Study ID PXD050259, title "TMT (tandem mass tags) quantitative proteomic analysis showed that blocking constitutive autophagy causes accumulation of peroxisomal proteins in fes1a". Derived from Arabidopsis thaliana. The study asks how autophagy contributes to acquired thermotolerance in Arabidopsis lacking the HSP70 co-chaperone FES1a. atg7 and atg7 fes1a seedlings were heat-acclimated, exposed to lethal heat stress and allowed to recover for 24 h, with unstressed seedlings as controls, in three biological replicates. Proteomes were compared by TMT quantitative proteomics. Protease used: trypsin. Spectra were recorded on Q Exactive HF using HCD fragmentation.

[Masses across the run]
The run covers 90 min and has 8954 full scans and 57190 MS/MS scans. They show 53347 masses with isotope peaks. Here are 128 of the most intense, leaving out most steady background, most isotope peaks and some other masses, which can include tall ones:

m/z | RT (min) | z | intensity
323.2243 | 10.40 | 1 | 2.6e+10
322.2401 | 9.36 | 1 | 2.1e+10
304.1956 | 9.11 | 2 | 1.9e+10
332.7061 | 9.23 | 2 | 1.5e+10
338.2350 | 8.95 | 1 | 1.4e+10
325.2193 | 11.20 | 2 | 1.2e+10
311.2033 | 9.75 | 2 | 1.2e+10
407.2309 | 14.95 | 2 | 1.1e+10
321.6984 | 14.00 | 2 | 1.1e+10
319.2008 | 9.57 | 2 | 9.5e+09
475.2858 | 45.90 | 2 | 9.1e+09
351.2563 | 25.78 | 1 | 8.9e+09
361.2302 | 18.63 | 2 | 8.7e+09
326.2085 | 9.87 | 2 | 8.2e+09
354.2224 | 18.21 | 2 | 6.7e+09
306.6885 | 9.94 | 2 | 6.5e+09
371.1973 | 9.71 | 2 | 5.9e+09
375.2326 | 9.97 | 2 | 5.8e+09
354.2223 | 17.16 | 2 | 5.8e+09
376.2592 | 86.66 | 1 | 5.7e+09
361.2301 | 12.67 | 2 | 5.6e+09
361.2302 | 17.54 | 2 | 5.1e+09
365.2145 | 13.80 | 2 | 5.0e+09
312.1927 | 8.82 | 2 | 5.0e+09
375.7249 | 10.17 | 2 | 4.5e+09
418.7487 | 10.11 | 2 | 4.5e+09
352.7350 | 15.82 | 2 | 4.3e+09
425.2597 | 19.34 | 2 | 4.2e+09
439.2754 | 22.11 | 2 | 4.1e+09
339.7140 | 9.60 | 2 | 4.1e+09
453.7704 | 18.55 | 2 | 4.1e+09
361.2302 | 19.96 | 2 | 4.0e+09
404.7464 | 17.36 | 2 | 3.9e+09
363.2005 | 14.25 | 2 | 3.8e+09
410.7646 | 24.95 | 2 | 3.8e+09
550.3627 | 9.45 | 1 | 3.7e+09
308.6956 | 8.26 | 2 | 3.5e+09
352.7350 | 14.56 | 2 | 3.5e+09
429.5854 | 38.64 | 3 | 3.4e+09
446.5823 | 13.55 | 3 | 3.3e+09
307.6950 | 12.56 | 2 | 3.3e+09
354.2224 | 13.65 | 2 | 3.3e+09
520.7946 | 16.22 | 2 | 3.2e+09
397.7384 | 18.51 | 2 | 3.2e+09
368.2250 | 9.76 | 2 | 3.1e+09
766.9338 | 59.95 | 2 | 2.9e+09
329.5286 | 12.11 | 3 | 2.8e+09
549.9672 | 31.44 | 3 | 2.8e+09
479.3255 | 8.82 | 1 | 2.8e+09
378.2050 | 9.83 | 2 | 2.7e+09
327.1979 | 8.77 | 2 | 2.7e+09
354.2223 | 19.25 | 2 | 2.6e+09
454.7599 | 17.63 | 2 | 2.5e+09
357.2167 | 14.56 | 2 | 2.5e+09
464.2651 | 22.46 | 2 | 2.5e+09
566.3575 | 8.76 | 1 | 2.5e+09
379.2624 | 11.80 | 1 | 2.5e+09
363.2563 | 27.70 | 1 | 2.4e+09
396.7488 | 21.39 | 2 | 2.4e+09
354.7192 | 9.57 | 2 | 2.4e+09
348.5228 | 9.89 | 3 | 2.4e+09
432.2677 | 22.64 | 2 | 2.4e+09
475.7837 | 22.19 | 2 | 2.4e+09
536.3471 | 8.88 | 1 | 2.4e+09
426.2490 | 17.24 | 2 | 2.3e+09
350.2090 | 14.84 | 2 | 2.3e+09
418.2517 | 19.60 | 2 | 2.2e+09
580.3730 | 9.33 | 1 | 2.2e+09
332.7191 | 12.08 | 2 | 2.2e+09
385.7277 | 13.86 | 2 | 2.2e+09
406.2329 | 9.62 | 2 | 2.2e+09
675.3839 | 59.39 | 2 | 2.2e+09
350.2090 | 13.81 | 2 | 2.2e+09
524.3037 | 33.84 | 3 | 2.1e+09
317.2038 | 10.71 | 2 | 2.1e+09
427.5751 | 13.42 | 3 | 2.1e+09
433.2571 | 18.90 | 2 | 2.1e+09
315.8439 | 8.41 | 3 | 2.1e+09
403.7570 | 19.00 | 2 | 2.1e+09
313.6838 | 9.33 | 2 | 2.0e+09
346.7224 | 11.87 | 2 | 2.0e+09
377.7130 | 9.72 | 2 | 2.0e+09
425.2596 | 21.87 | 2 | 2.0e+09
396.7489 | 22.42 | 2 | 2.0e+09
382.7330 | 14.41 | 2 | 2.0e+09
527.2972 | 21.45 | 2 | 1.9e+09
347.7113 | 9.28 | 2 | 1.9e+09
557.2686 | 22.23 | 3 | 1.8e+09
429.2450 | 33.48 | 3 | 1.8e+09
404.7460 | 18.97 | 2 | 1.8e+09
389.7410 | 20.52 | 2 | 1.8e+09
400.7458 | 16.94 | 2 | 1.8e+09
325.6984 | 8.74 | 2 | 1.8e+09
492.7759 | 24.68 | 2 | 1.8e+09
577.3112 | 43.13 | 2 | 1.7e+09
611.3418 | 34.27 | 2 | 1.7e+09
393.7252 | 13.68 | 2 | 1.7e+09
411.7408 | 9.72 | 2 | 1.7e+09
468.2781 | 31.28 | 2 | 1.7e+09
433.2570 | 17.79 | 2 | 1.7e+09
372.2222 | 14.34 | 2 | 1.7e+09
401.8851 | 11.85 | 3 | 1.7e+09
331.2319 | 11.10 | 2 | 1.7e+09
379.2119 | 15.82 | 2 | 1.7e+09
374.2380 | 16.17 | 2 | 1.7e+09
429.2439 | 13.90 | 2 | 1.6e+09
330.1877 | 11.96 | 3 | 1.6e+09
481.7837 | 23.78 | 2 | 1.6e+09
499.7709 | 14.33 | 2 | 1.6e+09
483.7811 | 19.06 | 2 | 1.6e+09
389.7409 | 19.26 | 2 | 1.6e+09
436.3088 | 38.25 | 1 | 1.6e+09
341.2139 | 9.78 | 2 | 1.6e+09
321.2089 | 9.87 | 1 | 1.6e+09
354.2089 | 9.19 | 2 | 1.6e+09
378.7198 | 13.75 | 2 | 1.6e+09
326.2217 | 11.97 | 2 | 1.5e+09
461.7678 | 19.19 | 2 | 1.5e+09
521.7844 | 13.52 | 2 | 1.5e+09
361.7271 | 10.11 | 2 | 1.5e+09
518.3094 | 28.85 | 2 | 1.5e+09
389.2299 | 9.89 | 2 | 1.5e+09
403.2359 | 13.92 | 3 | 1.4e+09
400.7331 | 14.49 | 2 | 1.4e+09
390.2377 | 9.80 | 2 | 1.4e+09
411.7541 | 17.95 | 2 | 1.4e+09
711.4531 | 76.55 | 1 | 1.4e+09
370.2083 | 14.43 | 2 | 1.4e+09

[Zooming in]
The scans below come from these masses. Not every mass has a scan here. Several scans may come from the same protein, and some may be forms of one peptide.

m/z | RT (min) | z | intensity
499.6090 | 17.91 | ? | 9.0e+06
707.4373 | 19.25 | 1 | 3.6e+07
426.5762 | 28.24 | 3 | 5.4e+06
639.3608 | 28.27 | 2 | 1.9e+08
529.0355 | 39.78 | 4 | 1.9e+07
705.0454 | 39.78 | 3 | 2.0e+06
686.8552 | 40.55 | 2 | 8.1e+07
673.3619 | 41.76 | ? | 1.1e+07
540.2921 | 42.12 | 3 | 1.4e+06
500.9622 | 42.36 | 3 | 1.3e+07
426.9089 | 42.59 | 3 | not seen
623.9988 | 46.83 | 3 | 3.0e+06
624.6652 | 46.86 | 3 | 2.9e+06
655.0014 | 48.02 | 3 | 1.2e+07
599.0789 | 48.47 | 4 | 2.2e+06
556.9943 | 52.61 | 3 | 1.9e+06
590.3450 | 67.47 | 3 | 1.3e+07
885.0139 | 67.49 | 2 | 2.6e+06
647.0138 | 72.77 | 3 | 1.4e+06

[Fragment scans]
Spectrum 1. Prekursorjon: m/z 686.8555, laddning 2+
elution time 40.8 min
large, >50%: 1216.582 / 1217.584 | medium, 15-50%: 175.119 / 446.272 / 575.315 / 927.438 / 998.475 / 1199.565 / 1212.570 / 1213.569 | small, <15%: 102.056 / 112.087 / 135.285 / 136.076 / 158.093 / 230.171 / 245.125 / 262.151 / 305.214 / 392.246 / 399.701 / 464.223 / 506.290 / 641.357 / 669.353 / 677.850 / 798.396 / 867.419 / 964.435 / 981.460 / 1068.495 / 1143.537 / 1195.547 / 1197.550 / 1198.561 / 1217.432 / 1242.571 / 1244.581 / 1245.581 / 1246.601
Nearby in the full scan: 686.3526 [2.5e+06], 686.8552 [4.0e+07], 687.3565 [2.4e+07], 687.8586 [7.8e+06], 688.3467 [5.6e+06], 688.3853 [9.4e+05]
Identified fragments:
175.119: y(1)
262.151: y(2)
446.272: y(4)
575.315: y(5)
867.419: y(7)
981.460: y(8)
392.246: b(1)
506.290: b(2)
669.353: b(3)
798.396: b(4)
927.438: b(5)
998.475: b(6)
158.093: y(1)-NH3
245.125: y(2)-NH3
964.435: y(8)-NH3
641.357: a(3)
677.850: precursor-H2O^2
102.056: imm. E
112.087: imm. R-NH3
136.076: imm. Y
305.214: whole tag
Proposed sequence: [+304.2071]-SNYEEALSR
Match confidence: 99%
From: Peroxisomal fatty acid beta-oxidation multifunctional protein MFP2 (MFP2, Q9ZPI5)

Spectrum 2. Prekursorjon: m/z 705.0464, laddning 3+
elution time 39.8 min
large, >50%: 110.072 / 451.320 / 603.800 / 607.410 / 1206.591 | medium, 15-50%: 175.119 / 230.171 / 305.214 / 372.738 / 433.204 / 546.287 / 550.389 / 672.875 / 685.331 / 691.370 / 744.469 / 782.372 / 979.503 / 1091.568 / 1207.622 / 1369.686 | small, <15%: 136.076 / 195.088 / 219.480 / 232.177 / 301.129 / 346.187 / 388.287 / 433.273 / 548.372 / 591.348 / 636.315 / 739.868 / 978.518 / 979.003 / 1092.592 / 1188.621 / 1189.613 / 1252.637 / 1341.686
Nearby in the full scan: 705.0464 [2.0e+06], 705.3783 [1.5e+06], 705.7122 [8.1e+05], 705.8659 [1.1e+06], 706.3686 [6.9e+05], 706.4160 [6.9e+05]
Identified fragments:
451.320: y(1)
550.389: y(2)
607.410: y(3)
744.469: y(4)
372.738: y(4)^2
691.370: b(3)
346.187: b(3)^2
1091.568: b(7)
546.287: b(7)^2
1206.591: b(8)
603.800: b(8)^2
685.331: b(9)^2
782.372: b(11)^2
195.088: int HG
301.129: int YH
110.072: imm. H
136.076: imm. Y
305.214: whole tag
Proposed sequence: [+304.2071]-RDDSVVDDYHGVK[+304.2071]
Match confidence: 99%
From: Prolyl endopeptidase (At1g76140, F4I2A0)

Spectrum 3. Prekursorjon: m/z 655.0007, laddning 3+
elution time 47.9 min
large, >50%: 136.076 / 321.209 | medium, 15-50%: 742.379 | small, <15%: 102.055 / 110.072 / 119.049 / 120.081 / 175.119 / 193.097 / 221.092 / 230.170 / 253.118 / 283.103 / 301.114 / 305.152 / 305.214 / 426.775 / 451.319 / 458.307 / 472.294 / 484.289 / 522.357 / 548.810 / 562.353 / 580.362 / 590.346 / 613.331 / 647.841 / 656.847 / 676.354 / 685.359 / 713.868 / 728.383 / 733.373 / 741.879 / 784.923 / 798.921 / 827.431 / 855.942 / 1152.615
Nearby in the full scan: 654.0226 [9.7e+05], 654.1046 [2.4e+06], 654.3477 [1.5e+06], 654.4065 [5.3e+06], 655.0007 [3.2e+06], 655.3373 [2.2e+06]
Identified fragments:
253.118: y(2)
426.775: b(2)^2
484.289: b(3)^2
548.810: b(4)^2
613.331: b(5)^2
656.847: b(6)^2
685.359: b(7)^2
713.868: b(8)^2
742.379: b(9)^2
798.921: b(10)^2
827.431: b(11)^2
855.942: b(12)^2
647.841: b(6)-H2O^2
676.354: b(7)-H2O^2
733.373: b(9)-H2O^2
193.097: int GY-CO
221.092: int GY
102.055: imm. E
136.076: imm. Y
305.214: whole tag
Proposed sequence: [+304.2071]-K[+304.2071]DDEESGGGLGGYA
Match confidence: 99%
From: Nodulin-related protein 2 (At1g13930, Q9XI93)

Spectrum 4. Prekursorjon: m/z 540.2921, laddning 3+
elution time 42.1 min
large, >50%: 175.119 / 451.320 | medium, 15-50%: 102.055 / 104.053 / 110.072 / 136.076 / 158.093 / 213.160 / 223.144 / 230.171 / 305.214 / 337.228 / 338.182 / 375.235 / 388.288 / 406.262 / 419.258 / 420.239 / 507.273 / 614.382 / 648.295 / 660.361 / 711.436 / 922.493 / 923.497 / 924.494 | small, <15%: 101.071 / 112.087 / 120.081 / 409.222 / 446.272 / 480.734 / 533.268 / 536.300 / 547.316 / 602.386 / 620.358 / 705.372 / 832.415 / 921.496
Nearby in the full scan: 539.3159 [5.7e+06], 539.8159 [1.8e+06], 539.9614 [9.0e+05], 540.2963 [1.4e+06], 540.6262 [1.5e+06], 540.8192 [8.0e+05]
Identified fragments:
175.119: y(1)
533.268: y(4)
648.295: y(5)
832.415: y(7)
406.262: b(1)
602.386: b(3)
158.093: y(1)-NH3
101.071: imm. Q
102.055: imm. E
112.087: imm. R-NH3
305.214: whole tag
Proposed sequence: [+304.2071]-TPVGQAIDETQR
Match confidence: 85%
Lower-ranked matches: another sequence or form (15%)
From: Adenine nucleotide alpha hydrolases-like superfamily protein (MRH6, A0A178VQ59)

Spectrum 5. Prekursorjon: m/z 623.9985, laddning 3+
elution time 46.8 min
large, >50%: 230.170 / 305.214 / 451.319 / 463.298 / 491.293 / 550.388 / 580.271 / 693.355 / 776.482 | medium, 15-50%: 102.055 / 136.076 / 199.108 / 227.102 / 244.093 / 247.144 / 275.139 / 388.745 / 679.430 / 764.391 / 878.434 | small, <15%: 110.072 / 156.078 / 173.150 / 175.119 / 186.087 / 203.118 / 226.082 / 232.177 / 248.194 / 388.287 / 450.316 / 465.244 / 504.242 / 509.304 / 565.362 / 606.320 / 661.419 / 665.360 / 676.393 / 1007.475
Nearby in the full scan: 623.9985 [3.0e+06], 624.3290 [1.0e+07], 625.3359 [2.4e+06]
Identified fragments:
451.319: y(1)
550.388: y(2)
679.430: y(3)
776.482: y(4)
388.745: y(4)^2
465.244: b(1)
580.271: b(2)
693.355: b(3)
764.391: b(4)
878.434: b(5)
1007.475: b(6)
661.419: y(3)-H2O
665.360: a(3)
186.087: int AN
199.108: int PE-CO
226.082: int NE-H2O
227.102: int PE
244.093: int NE
102.055: imm. E
305.214: whole tag
Proposed sequence: [+304.2071]-C[+57.0215]DLANESPEVK[+304.2071]
Match confidence: 99%
From: Prolyl endopeptidase (At1g76140, F4I2A0)

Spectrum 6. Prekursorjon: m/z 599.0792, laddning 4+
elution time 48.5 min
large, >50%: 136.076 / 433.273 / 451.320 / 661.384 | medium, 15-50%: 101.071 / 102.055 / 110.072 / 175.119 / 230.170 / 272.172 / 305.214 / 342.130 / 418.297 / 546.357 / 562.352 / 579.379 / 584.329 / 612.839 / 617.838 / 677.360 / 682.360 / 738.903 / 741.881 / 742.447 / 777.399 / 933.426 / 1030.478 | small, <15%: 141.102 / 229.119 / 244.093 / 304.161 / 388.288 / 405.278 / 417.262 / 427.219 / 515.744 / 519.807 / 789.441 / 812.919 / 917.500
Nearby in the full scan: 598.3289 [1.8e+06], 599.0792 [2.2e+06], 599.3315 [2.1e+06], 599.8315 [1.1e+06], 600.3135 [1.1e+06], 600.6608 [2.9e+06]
Identified fragments:
175.119: y(1)
272.172: y(2)
417.262: y(4)^2
617.838: y(8)^2
682.360: y(9)^2
738.903: y(10)^2
433.273: b(1)
546.357: b(2)
661.384: b(3)
789.441: b(4)
917.500: b(5)
405.278: a(1)
101.071: imm. Q
102.055: imm. E
305.214: whole tag
Proposed sequence: [+304.2071]-QLDQQIESQADEK[+304.2071]PR
Match confidence: 99%
From: acid phosphatase (AT9943_LOCUS6141, A0A7G2E7W2)

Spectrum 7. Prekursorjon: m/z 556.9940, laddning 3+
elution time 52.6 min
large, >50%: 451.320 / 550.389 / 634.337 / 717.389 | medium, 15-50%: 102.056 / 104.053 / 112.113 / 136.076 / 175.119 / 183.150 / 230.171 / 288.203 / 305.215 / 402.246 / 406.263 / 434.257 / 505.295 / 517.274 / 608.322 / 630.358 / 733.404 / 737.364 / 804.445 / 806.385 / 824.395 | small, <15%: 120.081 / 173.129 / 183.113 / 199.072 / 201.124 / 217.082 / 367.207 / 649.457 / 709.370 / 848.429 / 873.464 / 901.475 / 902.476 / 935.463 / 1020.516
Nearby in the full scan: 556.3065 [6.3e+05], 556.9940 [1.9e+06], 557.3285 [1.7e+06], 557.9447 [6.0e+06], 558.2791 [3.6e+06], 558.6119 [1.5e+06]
Identified fragments:
451.320: y(1)
550.389: y(2)
649.457: y(3)
434.257: b(1)
505.295: b(2)
634.337: b(3)
733.404: b(4)
804.445: b(5)
1020.516: b(7)
873.464: b(6)-H2O
406.263: a(1)
102.056: imm. E
305.215: whole tag
Proposed sequence: [+304.2071]-EAEVASQ[+0.9840]VVK[+304.2071]
Match confidence: 98%
From: Peroxisomal fatty acid beta-oxidation multifunctional protein MFP2 (MFP2, Q9ZPI5)

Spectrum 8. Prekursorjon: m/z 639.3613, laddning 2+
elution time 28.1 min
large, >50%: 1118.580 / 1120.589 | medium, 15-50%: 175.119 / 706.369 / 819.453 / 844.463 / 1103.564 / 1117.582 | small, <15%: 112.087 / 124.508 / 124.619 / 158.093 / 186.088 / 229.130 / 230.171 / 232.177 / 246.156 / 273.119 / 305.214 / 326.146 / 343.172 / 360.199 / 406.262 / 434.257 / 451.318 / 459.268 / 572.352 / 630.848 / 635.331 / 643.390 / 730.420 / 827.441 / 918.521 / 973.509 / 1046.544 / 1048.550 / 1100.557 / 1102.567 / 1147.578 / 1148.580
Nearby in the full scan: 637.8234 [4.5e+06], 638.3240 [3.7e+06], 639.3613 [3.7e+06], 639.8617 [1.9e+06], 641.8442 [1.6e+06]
Identified fragments:
175.119: y(1)
246.156: y(2)
360.199: y(3)
459.268: y(4)
572.352: y(5)
643.390: y(6)
730.420: y(7)
844.463: y(8)
434.257: b(1)
635.331: b(3)
706.369: b(4)
819.453: b(5)
918.521: b(6)
158.093: y(1)-NH3
229.130: y(2)-NH3
343.172: y(3)-NH3
827.441: y(8)-NH3
406.262: a(1)
630.848: precursor-NH3^2
273.119: int NSA
112.087: imm. R-NH3
305.214: whole tag
Proposed sequence: [+304.2071]-ENSAIVNAR
Match confidence: 99%
From: 17.6 kDa class I heat shock protein 2 (HSP17.6B, Q9ZW31)

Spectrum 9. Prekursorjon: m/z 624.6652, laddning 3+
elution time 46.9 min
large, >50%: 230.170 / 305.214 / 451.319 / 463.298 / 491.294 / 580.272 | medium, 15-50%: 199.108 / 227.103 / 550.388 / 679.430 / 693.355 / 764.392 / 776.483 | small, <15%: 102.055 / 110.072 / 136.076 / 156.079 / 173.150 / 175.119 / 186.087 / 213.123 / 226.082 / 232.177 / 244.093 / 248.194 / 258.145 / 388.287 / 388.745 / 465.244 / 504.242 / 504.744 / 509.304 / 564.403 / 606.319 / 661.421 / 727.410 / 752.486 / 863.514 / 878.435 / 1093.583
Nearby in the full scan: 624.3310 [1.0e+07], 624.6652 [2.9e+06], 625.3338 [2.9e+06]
Identified fragments:
451.319: y(1)
550.388: y(2)
679.430: y(3)
776.483: y(4)
388.745: y(4)^2
863.514: y(5)
465.244: b(1)
580.272: b(2)
693.355: b(3)
764.392: b(4)
878.435: b(5)
661.421: y(3)-H2O
102.055: imm. E
305.214: whole tag
Proposed sequence: [+304.2071]-C[+57.0215]DLANESPEVK[+304.2071] at M+2
Match confidence: 90%
From: Prolyl endopeptidase (At1g76140, F4I2A0)

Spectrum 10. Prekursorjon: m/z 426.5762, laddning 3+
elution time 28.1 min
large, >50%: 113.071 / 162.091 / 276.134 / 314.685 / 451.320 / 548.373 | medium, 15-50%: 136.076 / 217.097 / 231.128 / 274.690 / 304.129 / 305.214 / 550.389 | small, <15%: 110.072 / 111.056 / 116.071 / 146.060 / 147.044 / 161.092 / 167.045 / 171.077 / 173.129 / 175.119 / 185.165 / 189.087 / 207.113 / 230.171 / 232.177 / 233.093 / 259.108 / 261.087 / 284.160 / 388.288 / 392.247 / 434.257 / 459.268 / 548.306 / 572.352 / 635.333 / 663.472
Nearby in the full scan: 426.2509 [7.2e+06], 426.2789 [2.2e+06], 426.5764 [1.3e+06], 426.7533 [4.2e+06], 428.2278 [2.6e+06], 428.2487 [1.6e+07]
Same neutral mass as scan 8, at another charge and at about the same time. The peaks in common include scan 8's b(1), b(3), y(1), y(4) and y(5).
Identified fragments:
175.119: y(1)
459.268: y(4)
572.352: y(5)
434.257: b(1)
548.306: b(2)
635.333: b(3)
305.214: whole tag
Proposed sequence: [+304.2071]-ENSAIVNAR
Match confidence: 90%
From: 17.6 kDa class I heat shock protein 2 (HSP17.6B, Q9ZW31)

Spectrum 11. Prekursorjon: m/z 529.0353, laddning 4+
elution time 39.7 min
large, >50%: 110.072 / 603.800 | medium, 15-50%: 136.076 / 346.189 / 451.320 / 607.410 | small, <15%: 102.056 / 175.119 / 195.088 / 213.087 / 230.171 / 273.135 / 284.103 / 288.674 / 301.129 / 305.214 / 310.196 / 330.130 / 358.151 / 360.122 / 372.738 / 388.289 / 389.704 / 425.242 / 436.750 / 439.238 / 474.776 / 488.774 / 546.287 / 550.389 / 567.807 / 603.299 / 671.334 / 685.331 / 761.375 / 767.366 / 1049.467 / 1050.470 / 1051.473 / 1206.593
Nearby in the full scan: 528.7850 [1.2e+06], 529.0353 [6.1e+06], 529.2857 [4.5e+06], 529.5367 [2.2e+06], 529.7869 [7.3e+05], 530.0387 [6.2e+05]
The same neutral mass as scan 2, in a different charge state and at about the same time. The peaks in common include that scan's b(7)^2, b(8), b(8)^2, b(9)^2, y(1), y(2), y(3) and y(4)^2.
Identified fragments:
451.320: y(1)
550.389: y(2)
607.410: y(3)
372.738: y(4)^2
288.674: b(2)^2
346.189: b(3)^2
389.704: b(4)^2
439.238: b(5)^2
488.774: b(6)^2
546.287: b(7)^2
1206.593: b(8)
603.800: b(8)^2
685.331: b(9)^2
761.375: b(4)-NH3
195.088: int HG
273.135: int YH-CO
301.129: int YH
330.130: int VDD
358.151: int YHG
110.072: imm. H
136.076: imm. Y
305.214: whole tag
Proposed sequence: [+304.2071]-RDDSVVDDYHGVK[+304.2071]
Match confidence: 99%
From: Prolyl endopeptidase (At1g76140, F4I2A0)

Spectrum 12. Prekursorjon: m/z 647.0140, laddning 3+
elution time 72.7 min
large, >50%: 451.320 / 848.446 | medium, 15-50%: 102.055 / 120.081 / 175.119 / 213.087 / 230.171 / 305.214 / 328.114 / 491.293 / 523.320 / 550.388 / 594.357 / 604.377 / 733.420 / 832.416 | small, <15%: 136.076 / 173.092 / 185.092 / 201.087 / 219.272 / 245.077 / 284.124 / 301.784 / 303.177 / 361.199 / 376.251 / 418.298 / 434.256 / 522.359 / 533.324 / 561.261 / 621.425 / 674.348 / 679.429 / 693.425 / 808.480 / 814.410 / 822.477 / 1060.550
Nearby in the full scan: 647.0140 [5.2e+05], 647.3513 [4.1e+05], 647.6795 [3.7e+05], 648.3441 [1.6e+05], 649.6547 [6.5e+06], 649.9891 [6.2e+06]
Identified fragments:
451.320: y(1)
550.388: y(2)
679.429: y(3)
808.480: y(4)
491.293: b(1)
604.377: b(2)
733.420: b(3)
848.446: b(4)
284.124: int PDA
328.114: int DPD
102.055: imm. E
305.214: whole tag
Proposed sequence: [+304.2071]-WLEDPDAEEVK[+304.2071]
Match confidence: 99%
From: Prolyl endopeptidase (At1g76140, F4I2A0)

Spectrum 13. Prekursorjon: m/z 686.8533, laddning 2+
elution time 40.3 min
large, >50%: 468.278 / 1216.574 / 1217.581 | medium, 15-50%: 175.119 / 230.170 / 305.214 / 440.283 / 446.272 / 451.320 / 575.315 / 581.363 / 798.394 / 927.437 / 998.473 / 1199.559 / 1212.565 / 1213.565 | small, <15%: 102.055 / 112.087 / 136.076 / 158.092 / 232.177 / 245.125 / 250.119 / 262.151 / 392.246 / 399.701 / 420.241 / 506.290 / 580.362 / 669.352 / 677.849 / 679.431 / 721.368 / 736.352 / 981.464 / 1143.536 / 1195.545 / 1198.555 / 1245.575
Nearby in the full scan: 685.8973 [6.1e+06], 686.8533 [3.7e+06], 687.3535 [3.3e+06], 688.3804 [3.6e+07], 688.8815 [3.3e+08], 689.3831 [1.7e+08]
The same precursor as scan 1. Shared peaks include scan 1's b(4), b(5), b(6), y(1), y(2), y(4), y(5) and y(8).
Identified fragments:
175.119: y(1)
262.151: y(2)
446.272: y(4)
575.315: y(5)
981.464: y(8)
392.246: b(1)
506.290: b(2)
669.352: b(3)
798.394: b(4)
927.437: b(5)
998.473: b(6)
158.092: y(1)-NH3
245.125: y(2)-NH3
677.849: precursor-H2O^2
102.055: imm. E
112.087: imm. R-NH3
136.076: imm. Y
305.214: whole tag
Proposed sequence: [+304.2071]-SNYEEALSR
Match confidence: 99%
From: Peroxisomal fatty acid beta-oxidation multifunctional protein MFP2 (MFP2, Q9ZPI5)

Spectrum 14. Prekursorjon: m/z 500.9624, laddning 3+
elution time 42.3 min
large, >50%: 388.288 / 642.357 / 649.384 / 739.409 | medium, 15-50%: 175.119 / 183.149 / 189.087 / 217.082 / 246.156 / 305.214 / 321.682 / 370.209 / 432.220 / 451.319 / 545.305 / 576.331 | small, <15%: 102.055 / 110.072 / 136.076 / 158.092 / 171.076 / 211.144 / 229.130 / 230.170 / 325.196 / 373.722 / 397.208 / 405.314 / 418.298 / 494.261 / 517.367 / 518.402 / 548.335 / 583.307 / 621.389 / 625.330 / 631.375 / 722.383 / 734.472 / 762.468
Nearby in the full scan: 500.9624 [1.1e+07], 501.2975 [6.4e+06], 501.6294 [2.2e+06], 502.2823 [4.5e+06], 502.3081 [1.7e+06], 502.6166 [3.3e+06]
Identified fragments:
175.119: y(1)
246.156: y(2)
432.220: y(4)
545.305: y(5)
642.357: y(6)
321.682: y(6)^2
739.409: y(7)
370.209: y(7)^2
217.082: b(2)
649.384: b(3)
325.196: b(3)^2
762.468: b(4)
158.092: y(1)-NH3
229.130: y(2)-NH3
625.330: y(6)-NH3
722.383: y(7)-NH3
631.375: b(3)-H2O
189.087: a(2)
621.389: a(3)
734.472: a(4)
183.149: int LP-CO
211.144: int LP
397.208: int PLGE
494.261: int PPLGE
548.335: int DK[+304.2071]
102.055: imm. E
305.214: whole tag
Proposed sequence: TDK[+304.2071]LPPLGEAR
Match confidence: 99%
From: Peroxisomal fatty acid beta-oxidation multifunctional protein MFP2 (MFP2, Q9ZPI5)

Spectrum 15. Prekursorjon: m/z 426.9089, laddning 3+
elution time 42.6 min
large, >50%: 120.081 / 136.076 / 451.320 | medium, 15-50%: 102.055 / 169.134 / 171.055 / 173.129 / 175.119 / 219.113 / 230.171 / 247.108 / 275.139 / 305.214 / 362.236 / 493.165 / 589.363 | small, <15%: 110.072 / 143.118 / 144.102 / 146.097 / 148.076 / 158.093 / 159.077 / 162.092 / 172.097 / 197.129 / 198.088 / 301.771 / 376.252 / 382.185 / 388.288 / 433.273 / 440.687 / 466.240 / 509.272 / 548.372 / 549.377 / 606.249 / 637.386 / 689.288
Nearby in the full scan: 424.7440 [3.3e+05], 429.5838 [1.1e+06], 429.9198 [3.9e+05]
Identified fragments: none
Proposed sequence: unidentified

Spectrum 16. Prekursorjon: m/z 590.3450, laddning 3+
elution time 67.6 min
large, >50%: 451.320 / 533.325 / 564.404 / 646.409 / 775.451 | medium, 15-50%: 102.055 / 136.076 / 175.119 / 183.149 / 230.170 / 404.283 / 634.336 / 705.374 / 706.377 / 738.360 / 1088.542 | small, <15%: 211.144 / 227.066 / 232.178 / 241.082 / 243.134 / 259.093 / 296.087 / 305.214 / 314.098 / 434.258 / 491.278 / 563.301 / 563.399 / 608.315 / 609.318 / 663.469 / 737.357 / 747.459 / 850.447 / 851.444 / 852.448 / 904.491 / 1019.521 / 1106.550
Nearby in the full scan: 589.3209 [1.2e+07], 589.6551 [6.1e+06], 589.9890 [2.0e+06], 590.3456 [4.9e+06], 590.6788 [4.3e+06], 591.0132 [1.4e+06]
Identified fragments:
451.320: y(1)
564.404: y(2)
663.469: y(3)
404.283: b(1)
533.325: b(2)
646.409: b(3)
775.451: b(4)
904.491: b(5)
1019.521: b(6)
1106.550: b(7)
1088.542: b(7)-H2O
747.459: a(4)
241.082: int EE-H2O
243.134: int EI
259.093: int EE
102.055: imm. E
305.214: whole tag
Proposed sequence: [+304.2071]-VEIEEDSVLK[+304.2071]
Match confidence: 99%
From: 17.6 kDa class I heat shock protein 2 (HSP17.6B, Q9ZW31)
Further peaks fit a co-eluting peptide: [+304.2071]-EEAAPLIEAAYQR [z=3] - y(1) 175.119, b(2) 563.301, y(5) 608.315, b(3) 634.336, b(4) 705.374, y(6) 737.357

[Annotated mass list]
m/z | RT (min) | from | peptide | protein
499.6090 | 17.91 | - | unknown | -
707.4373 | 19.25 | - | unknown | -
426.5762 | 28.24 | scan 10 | [+304.2071]-ENSAIVNAR | HSP17.6B
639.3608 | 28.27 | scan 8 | [+304.2071]-ENSAIVNAR | HSP17.6B
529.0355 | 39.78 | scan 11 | [+304.2071]-RDDSVVDDYHGVK[+304.2071] | Prolyl endopeptidase (F4I2A0)
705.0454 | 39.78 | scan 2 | [+304.2071]-RDDSVVDDYHGVK[+304.2071] | Prolyl endopeptidase (F4I2A0)
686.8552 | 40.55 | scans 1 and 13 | [+304.2071]-SNYEEALSR | MFP2
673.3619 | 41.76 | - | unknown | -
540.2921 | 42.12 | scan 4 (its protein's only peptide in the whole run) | [+304.2071]-TPVGQAIDETQR | MRH6 (rests on one peptide)
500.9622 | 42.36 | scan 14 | TDK[+304.2071]LPPLGEAR | MFP2
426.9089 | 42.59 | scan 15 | unknown | -
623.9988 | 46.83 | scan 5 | [+304.2071]-C[+57.0215]DLANESPEVK[+304.2071] | Prolyl endopeptidase (F4I2A0)
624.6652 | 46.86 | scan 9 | [+304.2071]-C[+57.0215]DLANESPEVK[+304.2071] at M+2 | Prolyl endopeptidase (F4I2A0)
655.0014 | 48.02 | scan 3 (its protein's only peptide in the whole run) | [+304.2071]-K[+304.2071]DDEESGGGLGGYA | At1g13930 (rests on one peptide)
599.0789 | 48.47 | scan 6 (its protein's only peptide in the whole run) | [+304.2071]-QLDQQIESQADEK[+304.2071]PR | acid phosphatase (A0A7G2E7W2) (rests on one peptide)
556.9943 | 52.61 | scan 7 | [+304.2071]-EAEVASQ[+0.9840]VVK[+304.2071] | MFP2
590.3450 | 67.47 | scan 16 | [+304.2071]-VEIEEDSVLK[+304.2071] | HSP17.6B
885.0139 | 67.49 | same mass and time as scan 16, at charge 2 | [+304.2071]-VEIEEDSVLK[+304.2071] | HSP17.6B
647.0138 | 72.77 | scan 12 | [+304.2071]-WLEDPDAEEVK[+304.2071] | Prolyl endopeptidase (F4I2A0)

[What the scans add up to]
- Scans 1, 7, 13 and 14: 3 peptides of Peroxisomal fatty acid beta-oxidation multifunctional protein MFP2 (MFP2, Q9ZPI5). These scans cover residues 41-49, 218-228 and 270-279 of its 725 residues.
- Scans 2, 5, 9, 11 and 12: 3 peptides of Prolyl endopeptidase (At1g76140, F4I2A0). These scans cover residues 82-94, 101-111 and 488-498 of its 795 residues.
- Scans 8, 10 and 16: 2 peptides of 17.6 kDa class I heat shock protein 2 (HSP17.6B, Q9ZW31). These scans cover residues 39-47 and 73-82 of its 153 residues.